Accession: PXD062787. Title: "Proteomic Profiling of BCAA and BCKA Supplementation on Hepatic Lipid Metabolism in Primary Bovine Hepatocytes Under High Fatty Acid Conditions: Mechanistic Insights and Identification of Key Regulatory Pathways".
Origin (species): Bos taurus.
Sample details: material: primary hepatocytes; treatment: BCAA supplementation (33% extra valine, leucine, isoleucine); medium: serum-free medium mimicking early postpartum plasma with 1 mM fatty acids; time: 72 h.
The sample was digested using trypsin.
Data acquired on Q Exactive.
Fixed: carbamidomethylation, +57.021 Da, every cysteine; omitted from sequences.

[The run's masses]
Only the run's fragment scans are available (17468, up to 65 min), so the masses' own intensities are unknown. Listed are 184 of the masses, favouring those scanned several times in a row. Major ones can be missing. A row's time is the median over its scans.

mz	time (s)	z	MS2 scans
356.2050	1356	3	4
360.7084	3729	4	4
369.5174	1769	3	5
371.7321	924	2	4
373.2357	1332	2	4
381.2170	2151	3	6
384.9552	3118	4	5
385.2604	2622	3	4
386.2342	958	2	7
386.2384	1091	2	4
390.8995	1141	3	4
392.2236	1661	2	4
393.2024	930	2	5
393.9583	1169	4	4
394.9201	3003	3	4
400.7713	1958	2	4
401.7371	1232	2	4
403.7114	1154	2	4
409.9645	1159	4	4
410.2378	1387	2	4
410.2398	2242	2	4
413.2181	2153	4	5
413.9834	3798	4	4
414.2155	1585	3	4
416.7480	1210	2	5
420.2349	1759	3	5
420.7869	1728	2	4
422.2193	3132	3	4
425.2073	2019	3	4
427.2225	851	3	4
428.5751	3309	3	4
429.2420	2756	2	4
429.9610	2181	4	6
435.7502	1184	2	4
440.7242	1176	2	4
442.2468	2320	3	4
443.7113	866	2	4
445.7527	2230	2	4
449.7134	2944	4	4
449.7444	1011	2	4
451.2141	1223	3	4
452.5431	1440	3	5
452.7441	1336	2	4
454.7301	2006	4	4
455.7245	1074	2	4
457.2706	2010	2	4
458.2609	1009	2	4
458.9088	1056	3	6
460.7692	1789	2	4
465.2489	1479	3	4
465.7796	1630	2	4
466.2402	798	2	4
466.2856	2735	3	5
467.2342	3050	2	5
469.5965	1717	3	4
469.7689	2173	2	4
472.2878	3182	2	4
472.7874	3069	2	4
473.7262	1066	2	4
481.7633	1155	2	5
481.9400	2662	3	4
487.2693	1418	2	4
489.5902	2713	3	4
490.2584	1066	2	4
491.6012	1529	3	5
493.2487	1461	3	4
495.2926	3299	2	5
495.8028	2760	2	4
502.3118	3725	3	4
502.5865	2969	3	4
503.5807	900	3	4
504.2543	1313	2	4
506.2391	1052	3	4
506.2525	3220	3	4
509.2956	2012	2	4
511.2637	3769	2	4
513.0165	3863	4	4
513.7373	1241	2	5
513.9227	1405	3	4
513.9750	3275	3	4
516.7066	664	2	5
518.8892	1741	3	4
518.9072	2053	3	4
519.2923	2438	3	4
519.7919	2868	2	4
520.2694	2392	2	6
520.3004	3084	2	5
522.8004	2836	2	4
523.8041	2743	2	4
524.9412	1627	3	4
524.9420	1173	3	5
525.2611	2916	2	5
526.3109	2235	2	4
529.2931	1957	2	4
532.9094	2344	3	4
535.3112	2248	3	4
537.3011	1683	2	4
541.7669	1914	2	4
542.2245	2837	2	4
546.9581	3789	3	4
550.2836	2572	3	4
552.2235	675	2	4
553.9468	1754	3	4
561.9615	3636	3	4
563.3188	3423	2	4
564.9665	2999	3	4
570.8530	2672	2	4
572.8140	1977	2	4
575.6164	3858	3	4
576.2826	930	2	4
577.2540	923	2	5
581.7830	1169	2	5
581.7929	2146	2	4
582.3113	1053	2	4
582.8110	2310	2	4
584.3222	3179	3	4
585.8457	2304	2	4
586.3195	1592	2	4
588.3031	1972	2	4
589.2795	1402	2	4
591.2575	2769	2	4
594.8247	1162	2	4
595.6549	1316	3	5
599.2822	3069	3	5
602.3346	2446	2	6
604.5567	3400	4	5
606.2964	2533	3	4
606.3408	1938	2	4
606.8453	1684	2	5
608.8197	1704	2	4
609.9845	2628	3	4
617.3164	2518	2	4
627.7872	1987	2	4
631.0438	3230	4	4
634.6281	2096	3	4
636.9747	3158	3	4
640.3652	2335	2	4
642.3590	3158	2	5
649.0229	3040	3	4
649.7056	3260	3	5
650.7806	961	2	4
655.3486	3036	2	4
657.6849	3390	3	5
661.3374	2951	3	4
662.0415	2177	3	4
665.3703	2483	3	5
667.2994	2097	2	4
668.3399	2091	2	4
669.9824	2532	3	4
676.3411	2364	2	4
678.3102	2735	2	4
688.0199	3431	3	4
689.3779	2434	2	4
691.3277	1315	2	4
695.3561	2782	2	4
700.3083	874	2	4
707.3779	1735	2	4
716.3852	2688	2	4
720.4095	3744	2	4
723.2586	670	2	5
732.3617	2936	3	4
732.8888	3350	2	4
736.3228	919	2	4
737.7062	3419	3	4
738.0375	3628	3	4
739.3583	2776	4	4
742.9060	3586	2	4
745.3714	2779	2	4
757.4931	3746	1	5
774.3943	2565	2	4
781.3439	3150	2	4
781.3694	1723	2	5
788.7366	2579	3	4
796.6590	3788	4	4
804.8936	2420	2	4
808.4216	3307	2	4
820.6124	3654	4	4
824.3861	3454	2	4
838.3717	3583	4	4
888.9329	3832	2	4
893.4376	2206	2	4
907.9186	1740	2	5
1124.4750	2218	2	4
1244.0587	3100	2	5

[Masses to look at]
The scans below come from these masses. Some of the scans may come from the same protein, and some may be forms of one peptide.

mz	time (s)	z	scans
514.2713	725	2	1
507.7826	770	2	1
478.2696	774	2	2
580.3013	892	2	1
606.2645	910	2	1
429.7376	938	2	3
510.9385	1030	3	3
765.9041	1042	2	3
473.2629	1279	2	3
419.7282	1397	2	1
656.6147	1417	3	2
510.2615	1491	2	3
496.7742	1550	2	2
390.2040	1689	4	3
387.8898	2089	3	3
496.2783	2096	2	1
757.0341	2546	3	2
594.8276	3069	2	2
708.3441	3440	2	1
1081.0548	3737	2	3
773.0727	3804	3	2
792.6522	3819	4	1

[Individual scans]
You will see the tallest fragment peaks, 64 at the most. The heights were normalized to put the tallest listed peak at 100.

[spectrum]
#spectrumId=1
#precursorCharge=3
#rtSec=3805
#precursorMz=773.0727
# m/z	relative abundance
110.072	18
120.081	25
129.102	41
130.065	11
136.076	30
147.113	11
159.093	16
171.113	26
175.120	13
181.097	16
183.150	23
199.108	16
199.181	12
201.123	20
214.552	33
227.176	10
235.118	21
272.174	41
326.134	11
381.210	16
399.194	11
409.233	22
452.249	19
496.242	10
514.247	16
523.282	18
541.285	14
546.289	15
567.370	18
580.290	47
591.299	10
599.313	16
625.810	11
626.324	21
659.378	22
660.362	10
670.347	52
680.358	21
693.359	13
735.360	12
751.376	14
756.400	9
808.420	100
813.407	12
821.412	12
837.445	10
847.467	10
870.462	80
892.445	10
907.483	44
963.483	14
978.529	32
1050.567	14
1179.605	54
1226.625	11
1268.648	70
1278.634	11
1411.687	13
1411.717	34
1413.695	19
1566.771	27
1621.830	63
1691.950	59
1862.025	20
Marked peaks: 147.113 -> y1, 381.210 -> y3, 452.249 -> y4, 680.358 -> y6, 808.420 -> y8, 907.483 -> y9, 978.529 -> y10, 567.370 -> b5, 870.462 -> b8, 599.313 -> b11^2, 1268.648 -> b12, 670.347 -> b13^2, 129.102 -> y1-H2O, 1050.567 -> b10-H2O, 1179.605 -> b11-H2O, 625.810 -> b12-H2O^2, 626.324 -> b12-NH3^2, 514.247 -> internal-PITSD, 120.081 -> F immonium
Interpretation: RLSPITSDPTEAAAVGAVEASFK
How sure: 99%

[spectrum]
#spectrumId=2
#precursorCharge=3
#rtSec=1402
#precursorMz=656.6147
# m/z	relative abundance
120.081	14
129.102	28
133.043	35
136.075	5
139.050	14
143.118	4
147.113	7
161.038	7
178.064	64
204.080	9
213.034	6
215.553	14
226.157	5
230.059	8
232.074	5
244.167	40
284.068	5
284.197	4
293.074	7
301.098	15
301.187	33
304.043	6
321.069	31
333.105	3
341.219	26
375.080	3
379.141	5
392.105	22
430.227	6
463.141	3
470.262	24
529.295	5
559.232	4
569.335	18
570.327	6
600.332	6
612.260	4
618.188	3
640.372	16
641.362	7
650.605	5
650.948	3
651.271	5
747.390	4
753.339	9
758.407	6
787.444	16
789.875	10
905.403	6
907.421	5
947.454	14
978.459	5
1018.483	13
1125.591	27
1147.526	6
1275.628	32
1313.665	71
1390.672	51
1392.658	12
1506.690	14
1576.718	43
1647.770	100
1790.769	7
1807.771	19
Marked peaks: 147.113 -> y1, 1647.770 -> y14, 1807.771 -> y15, 321.069 -> b2, 129.102 -> y1-H2O, 1790.769 -> y15-NH3, 133.043 -> a1, 293.074 -> a2, 650.605 -> precursor-H2O^3, 650.948 -> precursor-NH3^3, 120.081 -> F immonium, 136.075 -> Y immonium
Interpretation: CCSDYGTFCEAVKDKK
How sure: 60%

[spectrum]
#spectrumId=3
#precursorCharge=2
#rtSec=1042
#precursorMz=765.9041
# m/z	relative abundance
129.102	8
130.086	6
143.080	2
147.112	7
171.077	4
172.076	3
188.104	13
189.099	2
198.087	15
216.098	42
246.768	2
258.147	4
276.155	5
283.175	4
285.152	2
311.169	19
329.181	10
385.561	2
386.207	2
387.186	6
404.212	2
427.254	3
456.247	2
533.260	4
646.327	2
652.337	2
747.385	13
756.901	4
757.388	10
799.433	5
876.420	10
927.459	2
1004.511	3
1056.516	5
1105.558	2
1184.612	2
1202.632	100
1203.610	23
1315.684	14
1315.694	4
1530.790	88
Marked peaks: 147.112 -> y1, 276.155 -> y2, 404.212 -> y3, 533.260 -> y4, 747.385 -> y6, 876.420 -> y7, 1004.511 -> y8, 1105.558 -> y9, 1202.632 -> y10, 1315.694 -> y11, 216.098 -> b2, 329.181 -> b3, 129.102 -> y1-H2O, 130.086 -> y1-NH3, 258.147 -> y2-H2O, 386.207 -> y3-H2O, 387.186 -> y3-NH3, 1184.612 -> y10-H2O, 198.087 -> b2-H2O, 311.169 -> b3-H2O, 188.104 -> a2, 756.901 -> precursor-H2O^2, 757.388 -> precursor-NH3^2, 1530.790 -> precursor, 456.247 -> internal-PTKE
Interpretation: NTLPTKETIEQEK
How sure: 99%

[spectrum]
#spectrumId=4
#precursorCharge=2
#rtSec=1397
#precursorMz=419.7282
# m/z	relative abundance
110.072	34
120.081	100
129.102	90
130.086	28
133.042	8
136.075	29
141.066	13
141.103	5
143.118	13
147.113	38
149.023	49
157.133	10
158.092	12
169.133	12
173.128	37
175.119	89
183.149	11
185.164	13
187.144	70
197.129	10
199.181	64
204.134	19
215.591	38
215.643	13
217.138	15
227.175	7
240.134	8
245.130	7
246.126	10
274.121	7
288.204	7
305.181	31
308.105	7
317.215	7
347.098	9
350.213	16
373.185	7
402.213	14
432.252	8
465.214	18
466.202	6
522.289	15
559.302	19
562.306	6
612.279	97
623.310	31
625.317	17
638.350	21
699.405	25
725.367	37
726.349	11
Marked peaks: 147.113 -> y1, 204.134 -> y2, 305.181 -> y3, 465.214 -> y4, 612.279 -> y5, 725.367 -> y6, 227.175 -> b2, 129.102 -> y1-H2O, 130.086 -> y1-NH3, 199.181 -> a2, 120.081 -> F immonium, 133.042 -> C(cam) immonium
Interpretation: LLFCTGK
How sure: 98%

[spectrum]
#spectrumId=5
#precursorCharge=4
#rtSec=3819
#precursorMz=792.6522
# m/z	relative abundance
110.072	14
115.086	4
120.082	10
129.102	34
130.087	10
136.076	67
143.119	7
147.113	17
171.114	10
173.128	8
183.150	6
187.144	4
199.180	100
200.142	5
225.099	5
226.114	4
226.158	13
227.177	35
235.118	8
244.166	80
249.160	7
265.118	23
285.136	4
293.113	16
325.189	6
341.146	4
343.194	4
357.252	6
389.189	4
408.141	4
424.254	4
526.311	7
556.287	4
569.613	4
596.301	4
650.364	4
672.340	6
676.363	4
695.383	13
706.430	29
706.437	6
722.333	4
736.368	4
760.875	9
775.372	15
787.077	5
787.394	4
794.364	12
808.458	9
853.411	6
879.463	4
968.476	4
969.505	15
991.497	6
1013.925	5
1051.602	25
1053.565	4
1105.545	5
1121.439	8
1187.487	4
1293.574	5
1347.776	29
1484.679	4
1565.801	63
Marked peaks: 147.113 -> y1, 244.166 -> y2, 357.252 -> y3, 526.311 -> y9^2, 1347.776 -> y12, 227.177 -> b2, 129.102 -> y1-H2O, 130.087 -> y1-NH3, 199.180 -> a2, 265.118 -> internal-YE-CO, 285.136 -> internal-FH, 293.113 -> internal-YE, 408.141 -> internal-YED, 695.383 -> internal-PTHFLV, 110.072 -> H immonium, 120.082 -> F immonium, 136.076 -> Y immonium
Interpretation: IIYEDDQCLAFHDISPQAPTHFLVIPK
How sure: 60%

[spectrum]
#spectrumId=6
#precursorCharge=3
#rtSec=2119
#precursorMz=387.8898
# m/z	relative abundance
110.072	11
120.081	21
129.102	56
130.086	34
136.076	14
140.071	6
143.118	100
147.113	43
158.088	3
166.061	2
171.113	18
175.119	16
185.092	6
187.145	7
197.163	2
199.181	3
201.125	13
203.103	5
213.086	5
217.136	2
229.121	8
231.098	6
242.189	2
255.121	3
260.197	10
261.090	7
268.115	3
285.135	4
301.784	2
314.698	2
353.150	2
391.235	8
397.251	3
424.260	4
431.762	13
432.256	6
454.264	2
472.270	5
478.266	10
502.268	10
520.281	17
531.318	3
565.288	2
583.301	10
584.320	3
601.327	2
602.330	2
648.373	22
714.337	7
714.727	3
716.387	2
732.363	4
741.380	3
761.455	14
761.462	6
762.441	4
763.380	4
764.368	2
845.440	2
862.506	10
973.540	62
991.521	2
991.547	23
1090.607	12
Marked peaks: 147.113 -> y1, 260.197 -> y2, 391.235 -> y3, 520.281 -> y4, 648.373 -> y5, 761.462 -> y6, 862.506 -> y7, 431.762 -> y7^2, 991.547 -> y8, 1090.607 -> y9, 171.113 -> b2, 129.102 -> y1-H2O, 130.086 -> y1-NH3, 502.268 -> y4-H2O, 973.540 -> y8-H2O, 143.118 -> a2, 203.103 -> internal-ET-CO, 213.086 -> internal-ET-H2O, 231.098 -> internal-ET, 261.090 -> internal-EM
Interpretation: AVETLKEMIK
How sure: 99%

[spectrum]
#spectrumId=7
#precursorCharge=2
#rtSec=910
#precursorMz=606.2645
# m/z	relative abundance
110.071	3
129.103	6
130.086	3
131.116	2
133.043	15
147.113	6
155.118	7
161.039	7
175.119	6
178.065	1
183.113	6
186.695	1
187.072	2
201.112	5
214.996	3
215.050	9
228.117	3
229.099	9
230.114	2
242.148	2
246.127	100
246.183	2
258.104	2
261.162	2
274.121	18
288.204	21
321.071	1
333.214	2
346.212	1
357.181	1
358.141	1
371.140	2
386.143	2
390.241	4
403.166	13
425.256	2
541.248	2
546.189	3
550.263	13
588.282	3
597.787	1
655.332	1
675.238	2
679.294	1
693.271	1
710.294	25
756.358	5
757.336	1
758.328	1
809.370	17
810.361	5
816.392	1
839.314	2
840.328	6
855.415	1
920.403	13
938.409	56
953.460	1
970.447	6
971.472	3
Marked peaks: 147.113 -> y1, 246.183 -> y2, 333.214 -> y3, 390.241 -> y4, 550.263 -> y5, 710.294 -> y6, 809.370 -> y7, 938.409 -> y8, 274.121 -> b2, 403.166 -> b3, 129.103 -> y1-H2O, 130.086 -> y1-NH3, 693.271 -> y6-NH3, 920.403 -> y8-H2O, 133.043 -> a1, 246.127 -> a2, 321.071 -> internal-CC
Interpretation: CIEVCCGSVK
How sure: 99%

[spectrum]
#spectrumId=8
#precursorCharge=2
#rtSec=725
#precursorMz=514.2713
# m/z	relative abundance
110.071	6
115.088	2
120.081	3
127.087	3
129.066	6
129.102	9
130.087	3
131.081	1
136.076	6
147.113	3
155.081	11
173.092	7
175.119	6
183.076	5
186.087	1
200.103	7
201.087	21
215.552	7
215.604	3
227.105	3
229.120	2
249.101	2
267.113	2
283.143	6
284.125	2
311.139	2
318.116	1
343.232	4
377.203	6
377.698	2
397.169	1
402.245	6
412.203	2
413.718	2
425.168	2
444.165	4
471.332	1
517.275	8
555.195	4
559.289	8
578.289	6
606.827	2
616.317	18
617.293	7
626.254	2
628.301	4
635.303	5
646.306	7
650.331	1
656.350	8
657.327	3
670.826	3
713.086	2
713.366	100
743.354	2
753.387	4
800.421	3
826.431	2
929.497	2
Marked peaks: 175.119 -> y1, 559.289 -> y6, 616.317 -> y7, 713.366 -> y8, 201.087 -> b2, 183.076 -> b2-H2O, 173.092 -> a2, 127.087 -> internal-PG-CO, 155.081 -> internal-PG, 186.087 -> internal-GQ, 200.103 -> internal-QA
Interpretation: EALPGGGQAAR as its M+1 isotope
How sure: 80%

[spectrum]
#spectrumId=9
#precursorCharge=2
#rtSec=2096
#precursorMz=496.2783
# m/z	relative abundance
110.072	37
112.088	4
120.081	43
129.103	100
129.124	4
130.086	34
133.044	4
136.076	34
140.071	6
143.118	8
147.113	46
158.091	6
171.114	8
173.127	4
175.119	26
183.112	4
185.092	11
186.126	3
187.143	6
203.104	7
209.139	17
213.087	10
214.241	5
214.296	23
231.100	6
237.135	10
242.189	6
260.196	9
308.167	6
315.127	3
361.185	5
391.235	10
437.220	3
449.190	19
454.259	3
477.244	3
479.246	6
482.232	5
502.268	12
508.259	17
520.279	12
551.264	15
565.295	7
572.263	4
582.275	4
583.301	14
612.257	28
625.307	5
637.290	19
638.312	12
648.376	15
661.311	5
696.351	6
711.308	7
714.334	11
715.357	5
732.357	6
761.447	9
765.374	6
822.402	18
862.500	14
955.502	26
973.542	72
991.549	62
Compared with scan 6, this peptide measures about 170.11 Da lighter. Recurring here: scan 6's y1, y2, y3, y4, y5, y6 and y7.
Marked peaks: 147.113 -> y1, 260.196 -> y2, 391.235 -> y3, 520.279 -> y4, 648.376 -> y5, 761.447 -> y6, 862.500 -> y7, 231.100 -> b2, 732.357 -> b6, 129.103 -> y1-H2O, 130.086 -> y1-NH3, 502.268 -> y4-H2O, 213.087 -> b2-H2O, 454.259 -> b4-H2O, 583.301 -> b5-H2O, 203.104 -> a2, 991.549 -> precursor
Interpretation: ETLKEMIK
How sure: 99%

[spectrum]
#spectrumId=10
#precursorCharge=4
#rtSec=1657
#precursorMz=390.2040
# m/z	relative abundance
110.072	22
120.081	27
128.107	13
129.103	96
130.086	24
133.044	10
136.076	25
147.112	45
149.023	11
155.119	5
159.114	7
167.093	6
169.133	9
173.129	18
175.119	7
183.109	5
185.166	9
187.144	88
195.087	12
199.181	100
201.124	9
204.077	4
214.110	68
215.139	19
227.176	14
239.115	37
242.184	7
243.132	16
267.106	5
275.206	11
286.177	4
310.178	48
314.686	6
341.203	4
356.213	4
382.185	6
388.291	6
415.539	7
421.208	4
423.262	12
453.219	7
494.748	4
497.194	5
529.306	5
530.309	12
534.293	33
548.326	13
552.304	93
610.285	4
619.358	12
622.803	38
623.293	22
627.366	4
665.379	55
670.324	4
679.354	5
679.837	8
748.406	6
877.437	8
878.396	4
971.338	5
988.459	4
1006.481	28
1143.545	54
Marked peaks: 147.112 -> y1, 275.206 -> y2, 388.291 -> y3, 548.326 -> y4, 619.358 -> y5, 310.178 -> y5^2, 748.406 -> y6, 877.437 -> y7, 1006.481 -> y8, 1143.545 -> y9, 622.803 -> y10^2, 415.539 -> y10^3, 679.354 -> y11^2, 201.124 -> b2, 552.304 -> b5, 129.103 -> y1-H2O, 130.086 -> y1-NH3, 530.309 -> y4-H2O, 988.459 -> y8-H2O, 494.748 -> y8-H2O^2, 670.324 -> y11-H2O^2, 183.109 -> b2-H2O, 173.129 -> a2, 110.072 -> H immonium, 133.044 -> C(cam) immonium
Interpretation: VTLTHEEEACLKK
How sure: 99%

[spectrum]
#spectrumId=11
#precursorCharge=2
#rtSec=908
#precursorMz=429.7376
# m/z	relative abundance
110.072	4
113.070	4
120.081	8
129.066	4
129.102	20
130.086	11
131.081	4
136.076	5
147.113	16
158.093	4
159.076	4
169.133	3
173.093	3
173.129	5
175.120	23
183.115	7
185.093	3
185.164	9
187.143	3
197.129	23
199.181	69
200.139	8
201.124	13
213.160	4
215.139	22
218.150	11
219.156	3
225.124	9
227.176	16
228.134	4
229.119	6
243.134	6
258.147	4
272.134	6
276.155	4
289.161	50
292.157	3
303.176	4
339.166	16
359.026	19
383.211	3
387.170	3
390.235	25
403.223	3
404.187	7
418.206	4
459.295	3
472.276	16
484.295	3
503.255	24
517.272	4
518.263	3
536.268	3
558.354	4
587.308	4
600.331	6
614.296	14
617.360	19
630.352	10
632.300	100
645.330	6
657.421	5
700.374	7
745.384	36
Marked peaks: 175.120 -> y1, 289.161 -> y2, 404.187 -> y3, 503.255 -> y4, 632.300 -> y5, 745.384 -> y6, 227.176 -> b2, 158.093 -> y1-NH3, 272.134 -> y2-NH3, 614.296 -> y5-H2O, 199.181 -> a2, 201.124 -> internal-EV-CO, 215.139 -> internal-LE-CO, 225.124 -> internal-LE-H2O, 229.119 -> internal-EV, 243.134 -> internal-LE
Interpretation: LLEVDNR
How sure: 95%

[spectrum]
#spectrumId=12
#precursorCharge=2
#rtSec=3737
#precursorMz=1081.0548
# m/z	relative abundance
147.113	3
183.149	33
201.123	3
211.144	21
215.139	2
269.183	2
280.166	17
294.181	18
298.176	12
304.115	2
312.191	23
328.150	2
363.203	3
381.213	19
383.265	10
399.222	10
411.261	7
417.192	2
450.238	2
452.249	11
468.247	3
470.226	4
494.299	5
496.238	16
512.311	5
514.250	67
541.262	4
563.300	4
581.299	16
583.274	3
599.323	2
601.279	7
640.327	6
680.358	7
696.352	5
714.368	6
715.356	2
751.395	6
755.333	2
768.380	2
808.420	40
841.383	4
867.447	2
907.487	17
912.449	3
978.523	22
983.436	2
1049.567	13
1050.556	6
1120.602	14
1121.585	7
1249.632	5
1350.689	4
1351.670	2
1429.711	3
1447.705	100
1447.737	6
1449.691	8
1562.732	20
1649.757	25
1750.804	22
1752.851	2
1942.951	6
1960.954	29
Against scan 1, this peptide measures about 156.10 Da lighter. Recurring here: scan 1's y1, y3, y4, y6, y8, y9 and y10. Moved by the same mass: scan 1's b5 to 411.261 (b4 here), b8 to 714.368 (b7 here).
Marked peaks: 147.113 -> y1, 294.181 -> y2, 381.213 -> y3, 452.249 -> y4, 581.299 -> y5, 680.358 -> y6, 751.395 -> y7, 808.420 -> y8, 907.487 -> y9, 978.523 -> y10, 1049.567 -> y11, 1120.602 -> y12, 1249.632 -> y13, 1350.689 -> y14, 1447.737 -> y15, 1960.954 -> y20, 201.123 -> b2, 298.176 -> b3, 411.261 -> b4, 512.311 -> b5, 714.368 -> b7, 363.203 -> y3-H2O, 1429.711 -> y15-H2O, 715.356 -> y15-H2O^2, 1942.951 -> y20-H2O, 280.166 -> b3-H2O, 494.299 -> b5-H2O, 696.352 -> b7-H2O, 383.265 -> a4, 183.149 -> internal-PI-CO, 211.144 -> internal-PI, 215.139 -> internal-IT, 304.115 -> internal-TSD, 312.191 -> internal-PIT, 328.150 -> internal-PTE, 399.222 -> internal-SPIT, 470.226 -> internal-PTEAA, 514.250 -> internal-PITSD, 541.262 -> internal-PTEAAA
Interpretation: LSPITSDPTEAAAVGAVEASFK
How sure: 99%

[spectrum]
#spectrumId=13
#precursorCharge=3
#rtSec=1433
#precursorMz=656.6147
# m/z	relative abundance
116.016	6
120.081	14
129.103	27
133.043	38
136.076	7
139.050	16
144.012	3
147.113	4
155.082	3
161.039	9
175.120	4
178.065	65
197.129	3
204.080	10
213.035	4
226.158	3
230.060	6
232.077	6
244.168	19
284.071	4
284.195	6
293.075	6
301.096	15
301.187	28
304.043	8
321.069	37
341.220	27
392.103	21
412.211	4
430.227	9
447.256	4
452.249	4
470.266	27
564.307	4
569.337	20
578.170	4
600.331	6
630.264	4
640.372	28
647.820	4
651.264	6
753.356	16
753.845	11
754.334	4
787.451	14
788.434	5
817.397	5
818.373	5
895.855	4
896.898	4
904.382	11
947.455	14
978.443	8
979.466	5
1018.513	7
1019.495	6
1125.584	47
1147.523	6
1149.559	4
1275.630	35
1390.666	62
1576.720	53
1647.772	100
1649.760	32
Marked peaks: 147.113 -> y1, 1647.772 -> y14, 321.069 -> b2, 129.103 -> y1-H2O, 133.043 -> a1, 293.075 -> a2, 120.081 -> F immonium, 136.076 -> Y immonium
Interpretation: CCSDYGTFCEAVKDKK
How sure: 60%

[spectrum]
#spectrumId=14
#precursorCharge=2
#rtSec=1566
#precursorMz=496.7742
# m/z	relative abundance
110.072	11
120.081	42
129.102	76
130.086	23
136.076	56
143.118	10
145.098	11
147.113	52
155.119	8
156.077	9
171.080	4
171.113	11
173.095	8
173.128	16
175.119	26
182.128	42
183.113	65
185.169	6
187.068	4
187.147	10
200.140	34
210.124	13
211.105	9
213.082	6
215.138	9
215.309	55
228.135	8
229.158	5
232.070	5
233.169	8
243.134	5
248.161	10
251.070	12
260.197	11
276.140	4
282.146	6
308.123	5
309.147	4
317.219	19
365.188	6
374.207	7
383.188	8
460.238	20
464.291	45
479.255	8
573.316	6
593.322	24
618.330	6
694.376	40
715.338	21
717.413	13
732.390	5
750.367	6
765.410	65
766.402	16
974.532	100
Marked peaks: 147.113 -> y1, 260.197 -> y2, 317.219 -> y3, 464.291 -> y4, 593.322 -> y5, 694.376 -> y6, 765.410 -> y7, 228.135 -> b2, 129.102 -> y1-H2O, 130.086 -> y1-NH3, 374.207 -> y7-H2O^2, 210.124 -> b2-H2O, 211.105 -> b2-NH3, 282.146 -> b3-NH3, 383.188 -> b4-NH3, 715.338 -> b7-H2O, 200.140 -> a2, 120.081 -> F immonium
Interpretation: QVATEFGLK
How sure: 99%

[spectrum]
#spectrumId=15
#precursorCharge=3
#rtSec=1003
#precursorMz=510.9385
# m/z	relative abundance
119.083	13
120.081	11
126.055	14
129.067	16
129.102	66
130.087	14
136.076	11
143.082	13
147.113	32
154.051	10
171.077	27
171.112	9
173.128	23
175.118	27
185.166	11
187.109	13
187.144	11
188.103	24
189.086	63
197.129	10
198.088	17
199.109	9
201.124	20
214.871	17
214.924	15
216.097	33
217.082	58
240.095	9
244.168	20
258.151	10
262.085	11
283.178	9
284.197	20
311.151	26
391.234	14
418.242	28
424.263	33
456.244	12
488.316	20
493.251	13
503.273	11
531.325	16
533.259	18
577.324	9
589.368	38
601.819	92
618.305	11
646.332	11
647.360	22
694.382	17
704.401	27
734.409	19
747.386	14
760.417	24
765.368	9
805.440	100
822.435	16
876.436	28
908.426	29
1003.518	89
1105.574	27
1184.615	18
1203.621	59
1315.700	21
The same neutral mass as scan 3, at another charge. Recurring here: that scan's b2, y1, y4, y6, y7, y9 and y11.
Marked peaks: 147.113 -> y1, 533.259 -> y4, 646.332 -> y5, 747.386 -> y6, 876.436 -> y7, 1105.574 -> y9, 601.819 -> y10^2, 1315.700 -> y11, 216.097 -> b2, 129.102 -> y1-H2O, 130.087 -> y1-NH3, 1184.615 -> y10-H2O, 198.088 -> b2-H2O, 188.103 -> a2, 456.244 -> internal-PTKE
Interpretation: NTLPTKETIEQEK
How sure: 99%

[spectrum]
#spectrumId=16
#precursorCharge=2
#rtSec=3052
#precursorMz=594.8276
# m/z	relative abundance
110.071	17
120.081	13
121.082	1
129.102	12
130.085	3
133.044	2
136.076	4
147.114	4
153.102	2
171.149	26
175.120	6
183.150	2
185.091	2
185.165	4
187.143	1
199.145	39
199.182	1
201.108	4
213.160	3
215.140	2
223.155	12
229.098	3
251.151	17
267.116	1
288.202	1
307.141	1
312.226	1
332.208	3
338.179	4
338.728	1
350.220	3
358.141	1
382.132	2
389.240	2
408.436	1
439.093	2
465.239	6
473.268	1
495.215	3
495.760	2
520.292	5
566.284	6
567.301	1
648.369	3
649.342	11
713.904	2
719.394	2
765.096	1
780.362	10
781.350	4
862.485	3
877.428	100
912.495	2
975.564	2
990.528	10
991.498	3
Marked peaks: 175.120 -> y1, 288.202 -> y2, 520.292 -> y4, 649.342 -> y5, 780.362 -> y6, 877.428 -> y7, 990.528 -> y8, 495.760 -> y8^2, 199.145 -> b2, 312.226 -> b3, 171.149 -> a2, 185.165 -> internal-VL-CO, 187.143 -> internal-TI-CO, 213.160 -> internal-VL, 215.140 -> internal-TI, 358.141 -> internal-PME
Interpretation: VVLPMEMTIR
How sure: 99%

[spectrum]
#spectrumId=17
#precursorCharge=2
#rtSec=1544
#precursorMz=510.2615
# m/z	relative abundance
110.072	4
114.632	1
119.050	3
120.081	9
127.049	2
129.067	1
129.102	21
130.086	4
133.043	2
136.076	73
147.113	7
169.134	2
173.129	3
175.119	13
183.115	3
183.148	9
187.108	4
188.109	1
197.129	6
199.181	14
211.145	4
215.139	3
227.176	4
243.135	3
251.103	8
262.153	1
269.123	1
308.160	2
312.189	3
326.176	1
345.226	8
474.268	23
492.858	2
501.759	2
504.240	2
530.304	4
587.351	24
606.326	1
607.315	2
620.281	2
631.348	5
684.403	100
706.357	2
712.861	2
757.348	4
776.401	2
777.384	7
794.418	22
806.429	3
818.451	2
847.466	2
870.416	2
Marked peaks: 175.119 -> y1, 345.226 -> y3, 474.268 -> y4, 587.351 -> y5, 684.403 -> y6, 847.466 -> y7, 183.148 -> internal-PL-CO, 211.145 -> internal-PL, 215.139 -> internal-LE-CO, 243.135 -> internal-LE, 136.076 -> Y immonium
Interpretation: GDYPLEAVR
How sure: 99%

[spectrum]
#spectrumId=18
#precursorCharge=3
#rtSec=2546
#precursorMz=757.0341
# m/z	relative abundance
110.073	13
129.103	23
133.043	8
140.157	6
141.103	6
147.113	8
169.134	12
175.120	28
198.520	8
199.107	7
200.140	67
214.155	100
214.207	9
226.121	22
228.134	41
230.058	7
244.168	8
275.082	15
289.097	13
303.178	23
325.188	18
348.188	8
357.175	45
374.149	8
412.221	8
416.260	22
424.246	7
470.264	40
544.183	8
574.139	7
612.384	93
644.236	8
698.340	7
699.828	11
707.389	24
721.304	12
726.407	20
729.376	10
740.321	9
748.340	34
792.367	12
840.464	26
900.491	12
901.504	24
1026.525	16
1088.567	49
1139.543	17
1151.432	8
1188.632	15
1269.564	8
Marked peaks: 175.120 -> y1, 303.178 -> y2, 416.260 -> y3, 612.384 -> y5, 840.464 -> y7, 1026.525 -> y9, 699.828 -> y12^2, 228.134 -> b2, 357.175 -> b3, 470.264 -> b4, 412.221 -> y7-NH3^2, 200.140 -> a2, 289.097 -> internal-CQ, 133.043 -> C(cam) immonium
Interpretation: NIELICQENEGENNPVLQR
How sure: 99%

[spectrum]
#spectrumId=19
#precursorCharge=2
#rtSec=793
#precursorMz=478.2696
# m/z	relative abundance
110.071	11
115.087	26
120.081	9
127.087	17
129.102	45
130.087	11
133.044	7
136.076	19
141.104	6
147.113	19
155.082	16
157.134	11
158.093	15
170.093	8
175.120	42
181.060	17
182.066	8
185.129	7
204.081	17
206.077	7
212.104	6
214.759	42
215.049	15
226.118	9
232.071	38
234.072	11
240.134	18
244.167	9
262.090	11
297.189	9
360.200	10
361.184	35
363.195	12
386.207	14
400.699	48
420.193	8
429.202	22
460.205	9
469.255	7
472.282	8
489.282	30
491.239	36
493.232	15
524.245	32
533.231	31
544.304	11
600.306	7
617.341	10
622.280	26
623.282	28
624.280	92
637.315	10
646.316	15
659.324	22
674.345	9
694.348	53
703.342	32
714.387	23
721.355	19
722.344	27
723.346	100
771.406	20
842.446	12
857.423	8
Marked peaks: 175.120 -> y1, 489.282 -> y5, 617.341 -> y6, 714.387 -> y7, 771.406 -> y8, 386.207 -> y8^2, 842.446 -> y9, 185.129 -> b2, 158.093 -> y1-NH3, 600.306 -> y6-NH3, 157.134 -> a2
Interpretation: LAGPQGSGLR
How sure: 90%

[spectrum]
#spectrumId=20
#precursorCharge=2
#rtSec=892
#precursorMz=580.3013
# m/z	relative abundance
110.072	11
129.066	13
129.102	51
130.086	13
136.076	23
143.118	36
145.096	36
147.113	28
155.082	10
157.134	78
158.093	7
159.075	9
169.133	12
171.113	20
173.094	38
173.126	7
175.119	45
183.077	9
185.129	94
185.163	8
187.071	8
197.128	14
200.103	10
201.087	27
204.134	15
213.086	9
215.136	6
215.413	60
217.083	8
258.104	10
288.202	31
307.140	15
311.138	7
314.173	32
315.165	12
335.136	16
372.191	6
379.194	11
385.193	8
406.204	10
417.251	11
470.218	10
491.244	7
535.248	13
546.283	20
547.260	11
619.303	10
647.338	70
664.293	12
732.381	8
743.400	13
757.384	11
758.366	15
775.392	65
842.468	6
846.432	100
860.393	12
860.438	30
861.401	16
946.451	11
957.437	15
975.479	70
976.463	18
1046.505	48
Marked peaks: 175.119 -> y1, 288.202 -> y2, 417.251 -> y3, 546.283 -> y4, 647.338 -> y5, 775.392 -> y6, 846.432 -> y7, 975.479 -> y8, 1046.505 -> y9, 185.129 -> b2, 314.173 -> b3, 158.093 -> y1-NH3, 315.165 -> y5-H2O^2, 757.384 -> y6-H2O, 758.366 -> y6-NH3, 379.194 -> y6-H2O^2, 157.134 -> a2, 173.094 -> internal-AE-CO, 183.077 -> internal-AE-H2O, 200.103 -> internal-AQ, 201.087 -> internal-AE
Interpretation: LAEAQTEELR
How sure: 99%

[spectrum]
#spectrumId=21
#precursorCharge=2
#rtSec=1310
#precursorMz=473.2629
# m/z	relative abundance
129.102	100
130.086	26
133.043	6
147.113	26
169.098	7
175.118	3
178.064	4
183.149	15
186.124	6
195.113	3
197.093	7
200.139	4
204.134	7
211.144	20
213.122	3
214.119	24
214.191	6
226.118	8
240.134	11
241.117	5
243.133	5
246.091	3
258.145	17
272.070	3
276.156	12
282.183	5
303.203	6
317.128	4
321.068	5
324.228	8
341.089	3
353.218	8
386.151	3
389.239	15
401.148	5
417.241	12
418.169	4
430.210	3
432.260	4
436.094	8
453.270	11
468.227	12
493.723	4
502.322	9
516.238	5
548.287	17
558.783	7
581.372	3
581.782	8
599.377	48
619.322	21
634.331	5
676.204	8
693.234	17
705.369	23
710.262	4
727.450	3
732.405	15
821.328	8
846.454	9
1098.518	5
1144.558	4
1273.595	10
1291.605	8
Marked peaks: 147.113 -> y1, 204.134 -> y2, 303.203 -> y3, 417.241 -> y4, 548.287 -> y5, 619.322 -> y6, 732.405 -> y7, 846.454 -> y8, 214.119 -> b2, 129.102 -> y1-H2O, 130.086 -> y1-NH3, 197.093 -> b2-NH3, 186.124 -> a2, 317.128 -> internal-AMN, 430.210 -> internal-NLAM
Interpretation: VNLAMNVGK
How sure: 99%

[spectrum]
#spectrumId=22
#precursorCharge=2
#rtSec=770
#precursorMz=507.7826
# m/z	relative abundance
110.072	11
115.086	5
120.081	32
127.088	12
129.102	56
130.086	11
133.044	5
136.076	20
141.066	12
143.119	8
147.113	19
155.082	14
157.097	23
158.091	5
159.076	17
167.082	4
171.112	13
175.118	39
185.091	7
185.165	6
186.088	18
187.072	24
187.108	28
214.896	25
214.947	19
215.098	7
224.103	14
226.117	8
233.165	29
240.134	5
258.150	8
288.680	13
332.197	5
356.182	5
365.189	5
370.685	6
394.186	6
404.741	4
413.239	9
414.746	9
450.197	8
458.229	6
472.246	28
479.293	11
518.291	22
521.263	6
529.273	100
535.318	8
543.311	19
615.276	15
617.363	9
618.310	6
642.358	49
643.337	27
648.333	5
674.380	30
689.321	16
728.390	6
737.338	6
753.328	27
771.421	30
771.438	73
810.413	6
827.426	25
Marked peaks: 147.113 -> y1, 332.197 -> y3, 518.291 -> y5, 617.363 -> y6, 674.380 -> y7, 771.438 -> y8, 157.097 -> b2, 130.086 -> y1-NH3, 226.117 -> b3-H2O, 129.102 -> a2
Interpretation: VGSPGVSVNAK
How sure: 99%

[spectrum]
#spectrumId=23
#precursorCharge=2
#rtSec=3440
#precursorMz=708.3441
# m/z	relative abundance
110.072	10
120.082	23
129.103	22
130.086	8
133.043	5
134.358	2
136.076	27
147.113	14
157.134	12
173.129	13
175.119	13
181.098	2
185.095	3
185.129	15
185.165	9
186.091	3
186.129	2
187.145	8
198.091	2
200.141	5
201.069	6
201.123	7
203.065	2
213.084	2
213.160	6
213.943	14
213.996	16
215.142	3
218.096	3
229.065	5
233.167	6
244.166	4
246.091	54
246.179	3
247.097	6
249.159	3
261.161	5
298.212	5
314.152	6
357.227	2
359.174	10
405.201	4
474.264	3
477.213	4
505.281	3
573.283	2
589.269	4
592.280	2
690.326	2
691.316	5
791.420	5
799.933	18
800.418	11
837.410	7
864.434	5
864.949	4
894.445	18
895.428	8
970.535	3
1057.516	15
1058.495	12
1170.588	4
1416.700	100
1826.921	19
Marked peaks: 147.113 -> y1, 246.179 -> y2, 505.281 -> y4, 894.445 -> y8, 1057.516 -> y9, 1170.588 -> y10, 246.091 -> b2, 359.174 -> b3, 129.103 -> y1-H2O, 130.086 -> y1-NH3, 229.065 -> b2-NH3, 218.096 -> a2, 120.082 -> F immonium, 136.076 -> Y immonium
Interpretation: MNIYGGFQQMVK
How sure: 99%

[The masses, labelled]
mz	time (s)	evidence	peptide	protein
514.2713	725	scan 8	EALPGGGQAAR as its M+1 isotope (uncertain)	-
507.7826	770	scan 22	VGSPGVSVNAK	AHNAK
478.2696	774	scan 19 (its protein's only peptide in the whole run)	LAGPQGSGLR	PPM1F (rests on one peptide)
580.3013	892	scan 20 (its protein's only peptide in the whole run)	LAEAQTEELR	DIABLO (rests on one peptide)
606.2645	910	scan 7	CIEVCCGSVK	ATP1A1
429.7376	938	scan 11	LLEVDNR	MT-CO2
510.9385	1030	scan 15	NTLPTKETIEQEK	TMSB10
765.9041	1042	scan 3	NTLPTKETIEQEK	TMSB10
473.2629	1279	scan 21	VNLAMNVGK	PKM2
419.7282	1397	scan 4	LLFCTGK	OGDH
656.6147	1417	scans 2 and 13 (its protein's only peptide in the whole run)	CCSDYGTFCEAVKDKK (uncertain)	PRG4, if the peptide is right (rests on one peptide)
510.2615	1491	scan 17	GDYPLEAVR	PKM2
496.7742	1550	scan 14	QVATEFGLK	CTH
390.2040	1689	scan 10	VTLTHEEEACLKK	LDHA
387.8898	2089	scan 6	AVETLKEMIK	PKM2
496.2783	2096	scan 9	ETLKEMIK	PKM2
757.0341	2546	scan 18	NIELICQENEGENNPVLQR	MAPRE1
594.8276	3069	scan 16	VVLPMEMTIR	MT-CO2
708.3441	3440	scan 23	MNIYGGFQQMVK	SLC25A24
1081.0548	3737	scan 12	LSPITSDPTEAAAVGAVEASFK	PKM2
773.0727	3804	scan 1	RLSPITSDPTEAAAVGAVEASFK	PKM2
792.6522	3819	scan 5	IIYEDDQCLAFHDISPQAPTHFLVIPK (uncertain)	HINT1, if the peptide is right

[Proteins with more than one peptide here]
- Scans 1, 6, 9, 12, 17 and 21: 6 peptides of Pyruvate kinase (PKM2, Q3ZC87). These scans cover residues 91-100, 402-410, 434-456 and 524-532 of its 565 residues.
- Scans 11 and 16: 2 peptides of Cytochrome c oxidase subunit 2 (MT-CO2, P68530). These scans cover residues 135-151 of its 227 residues.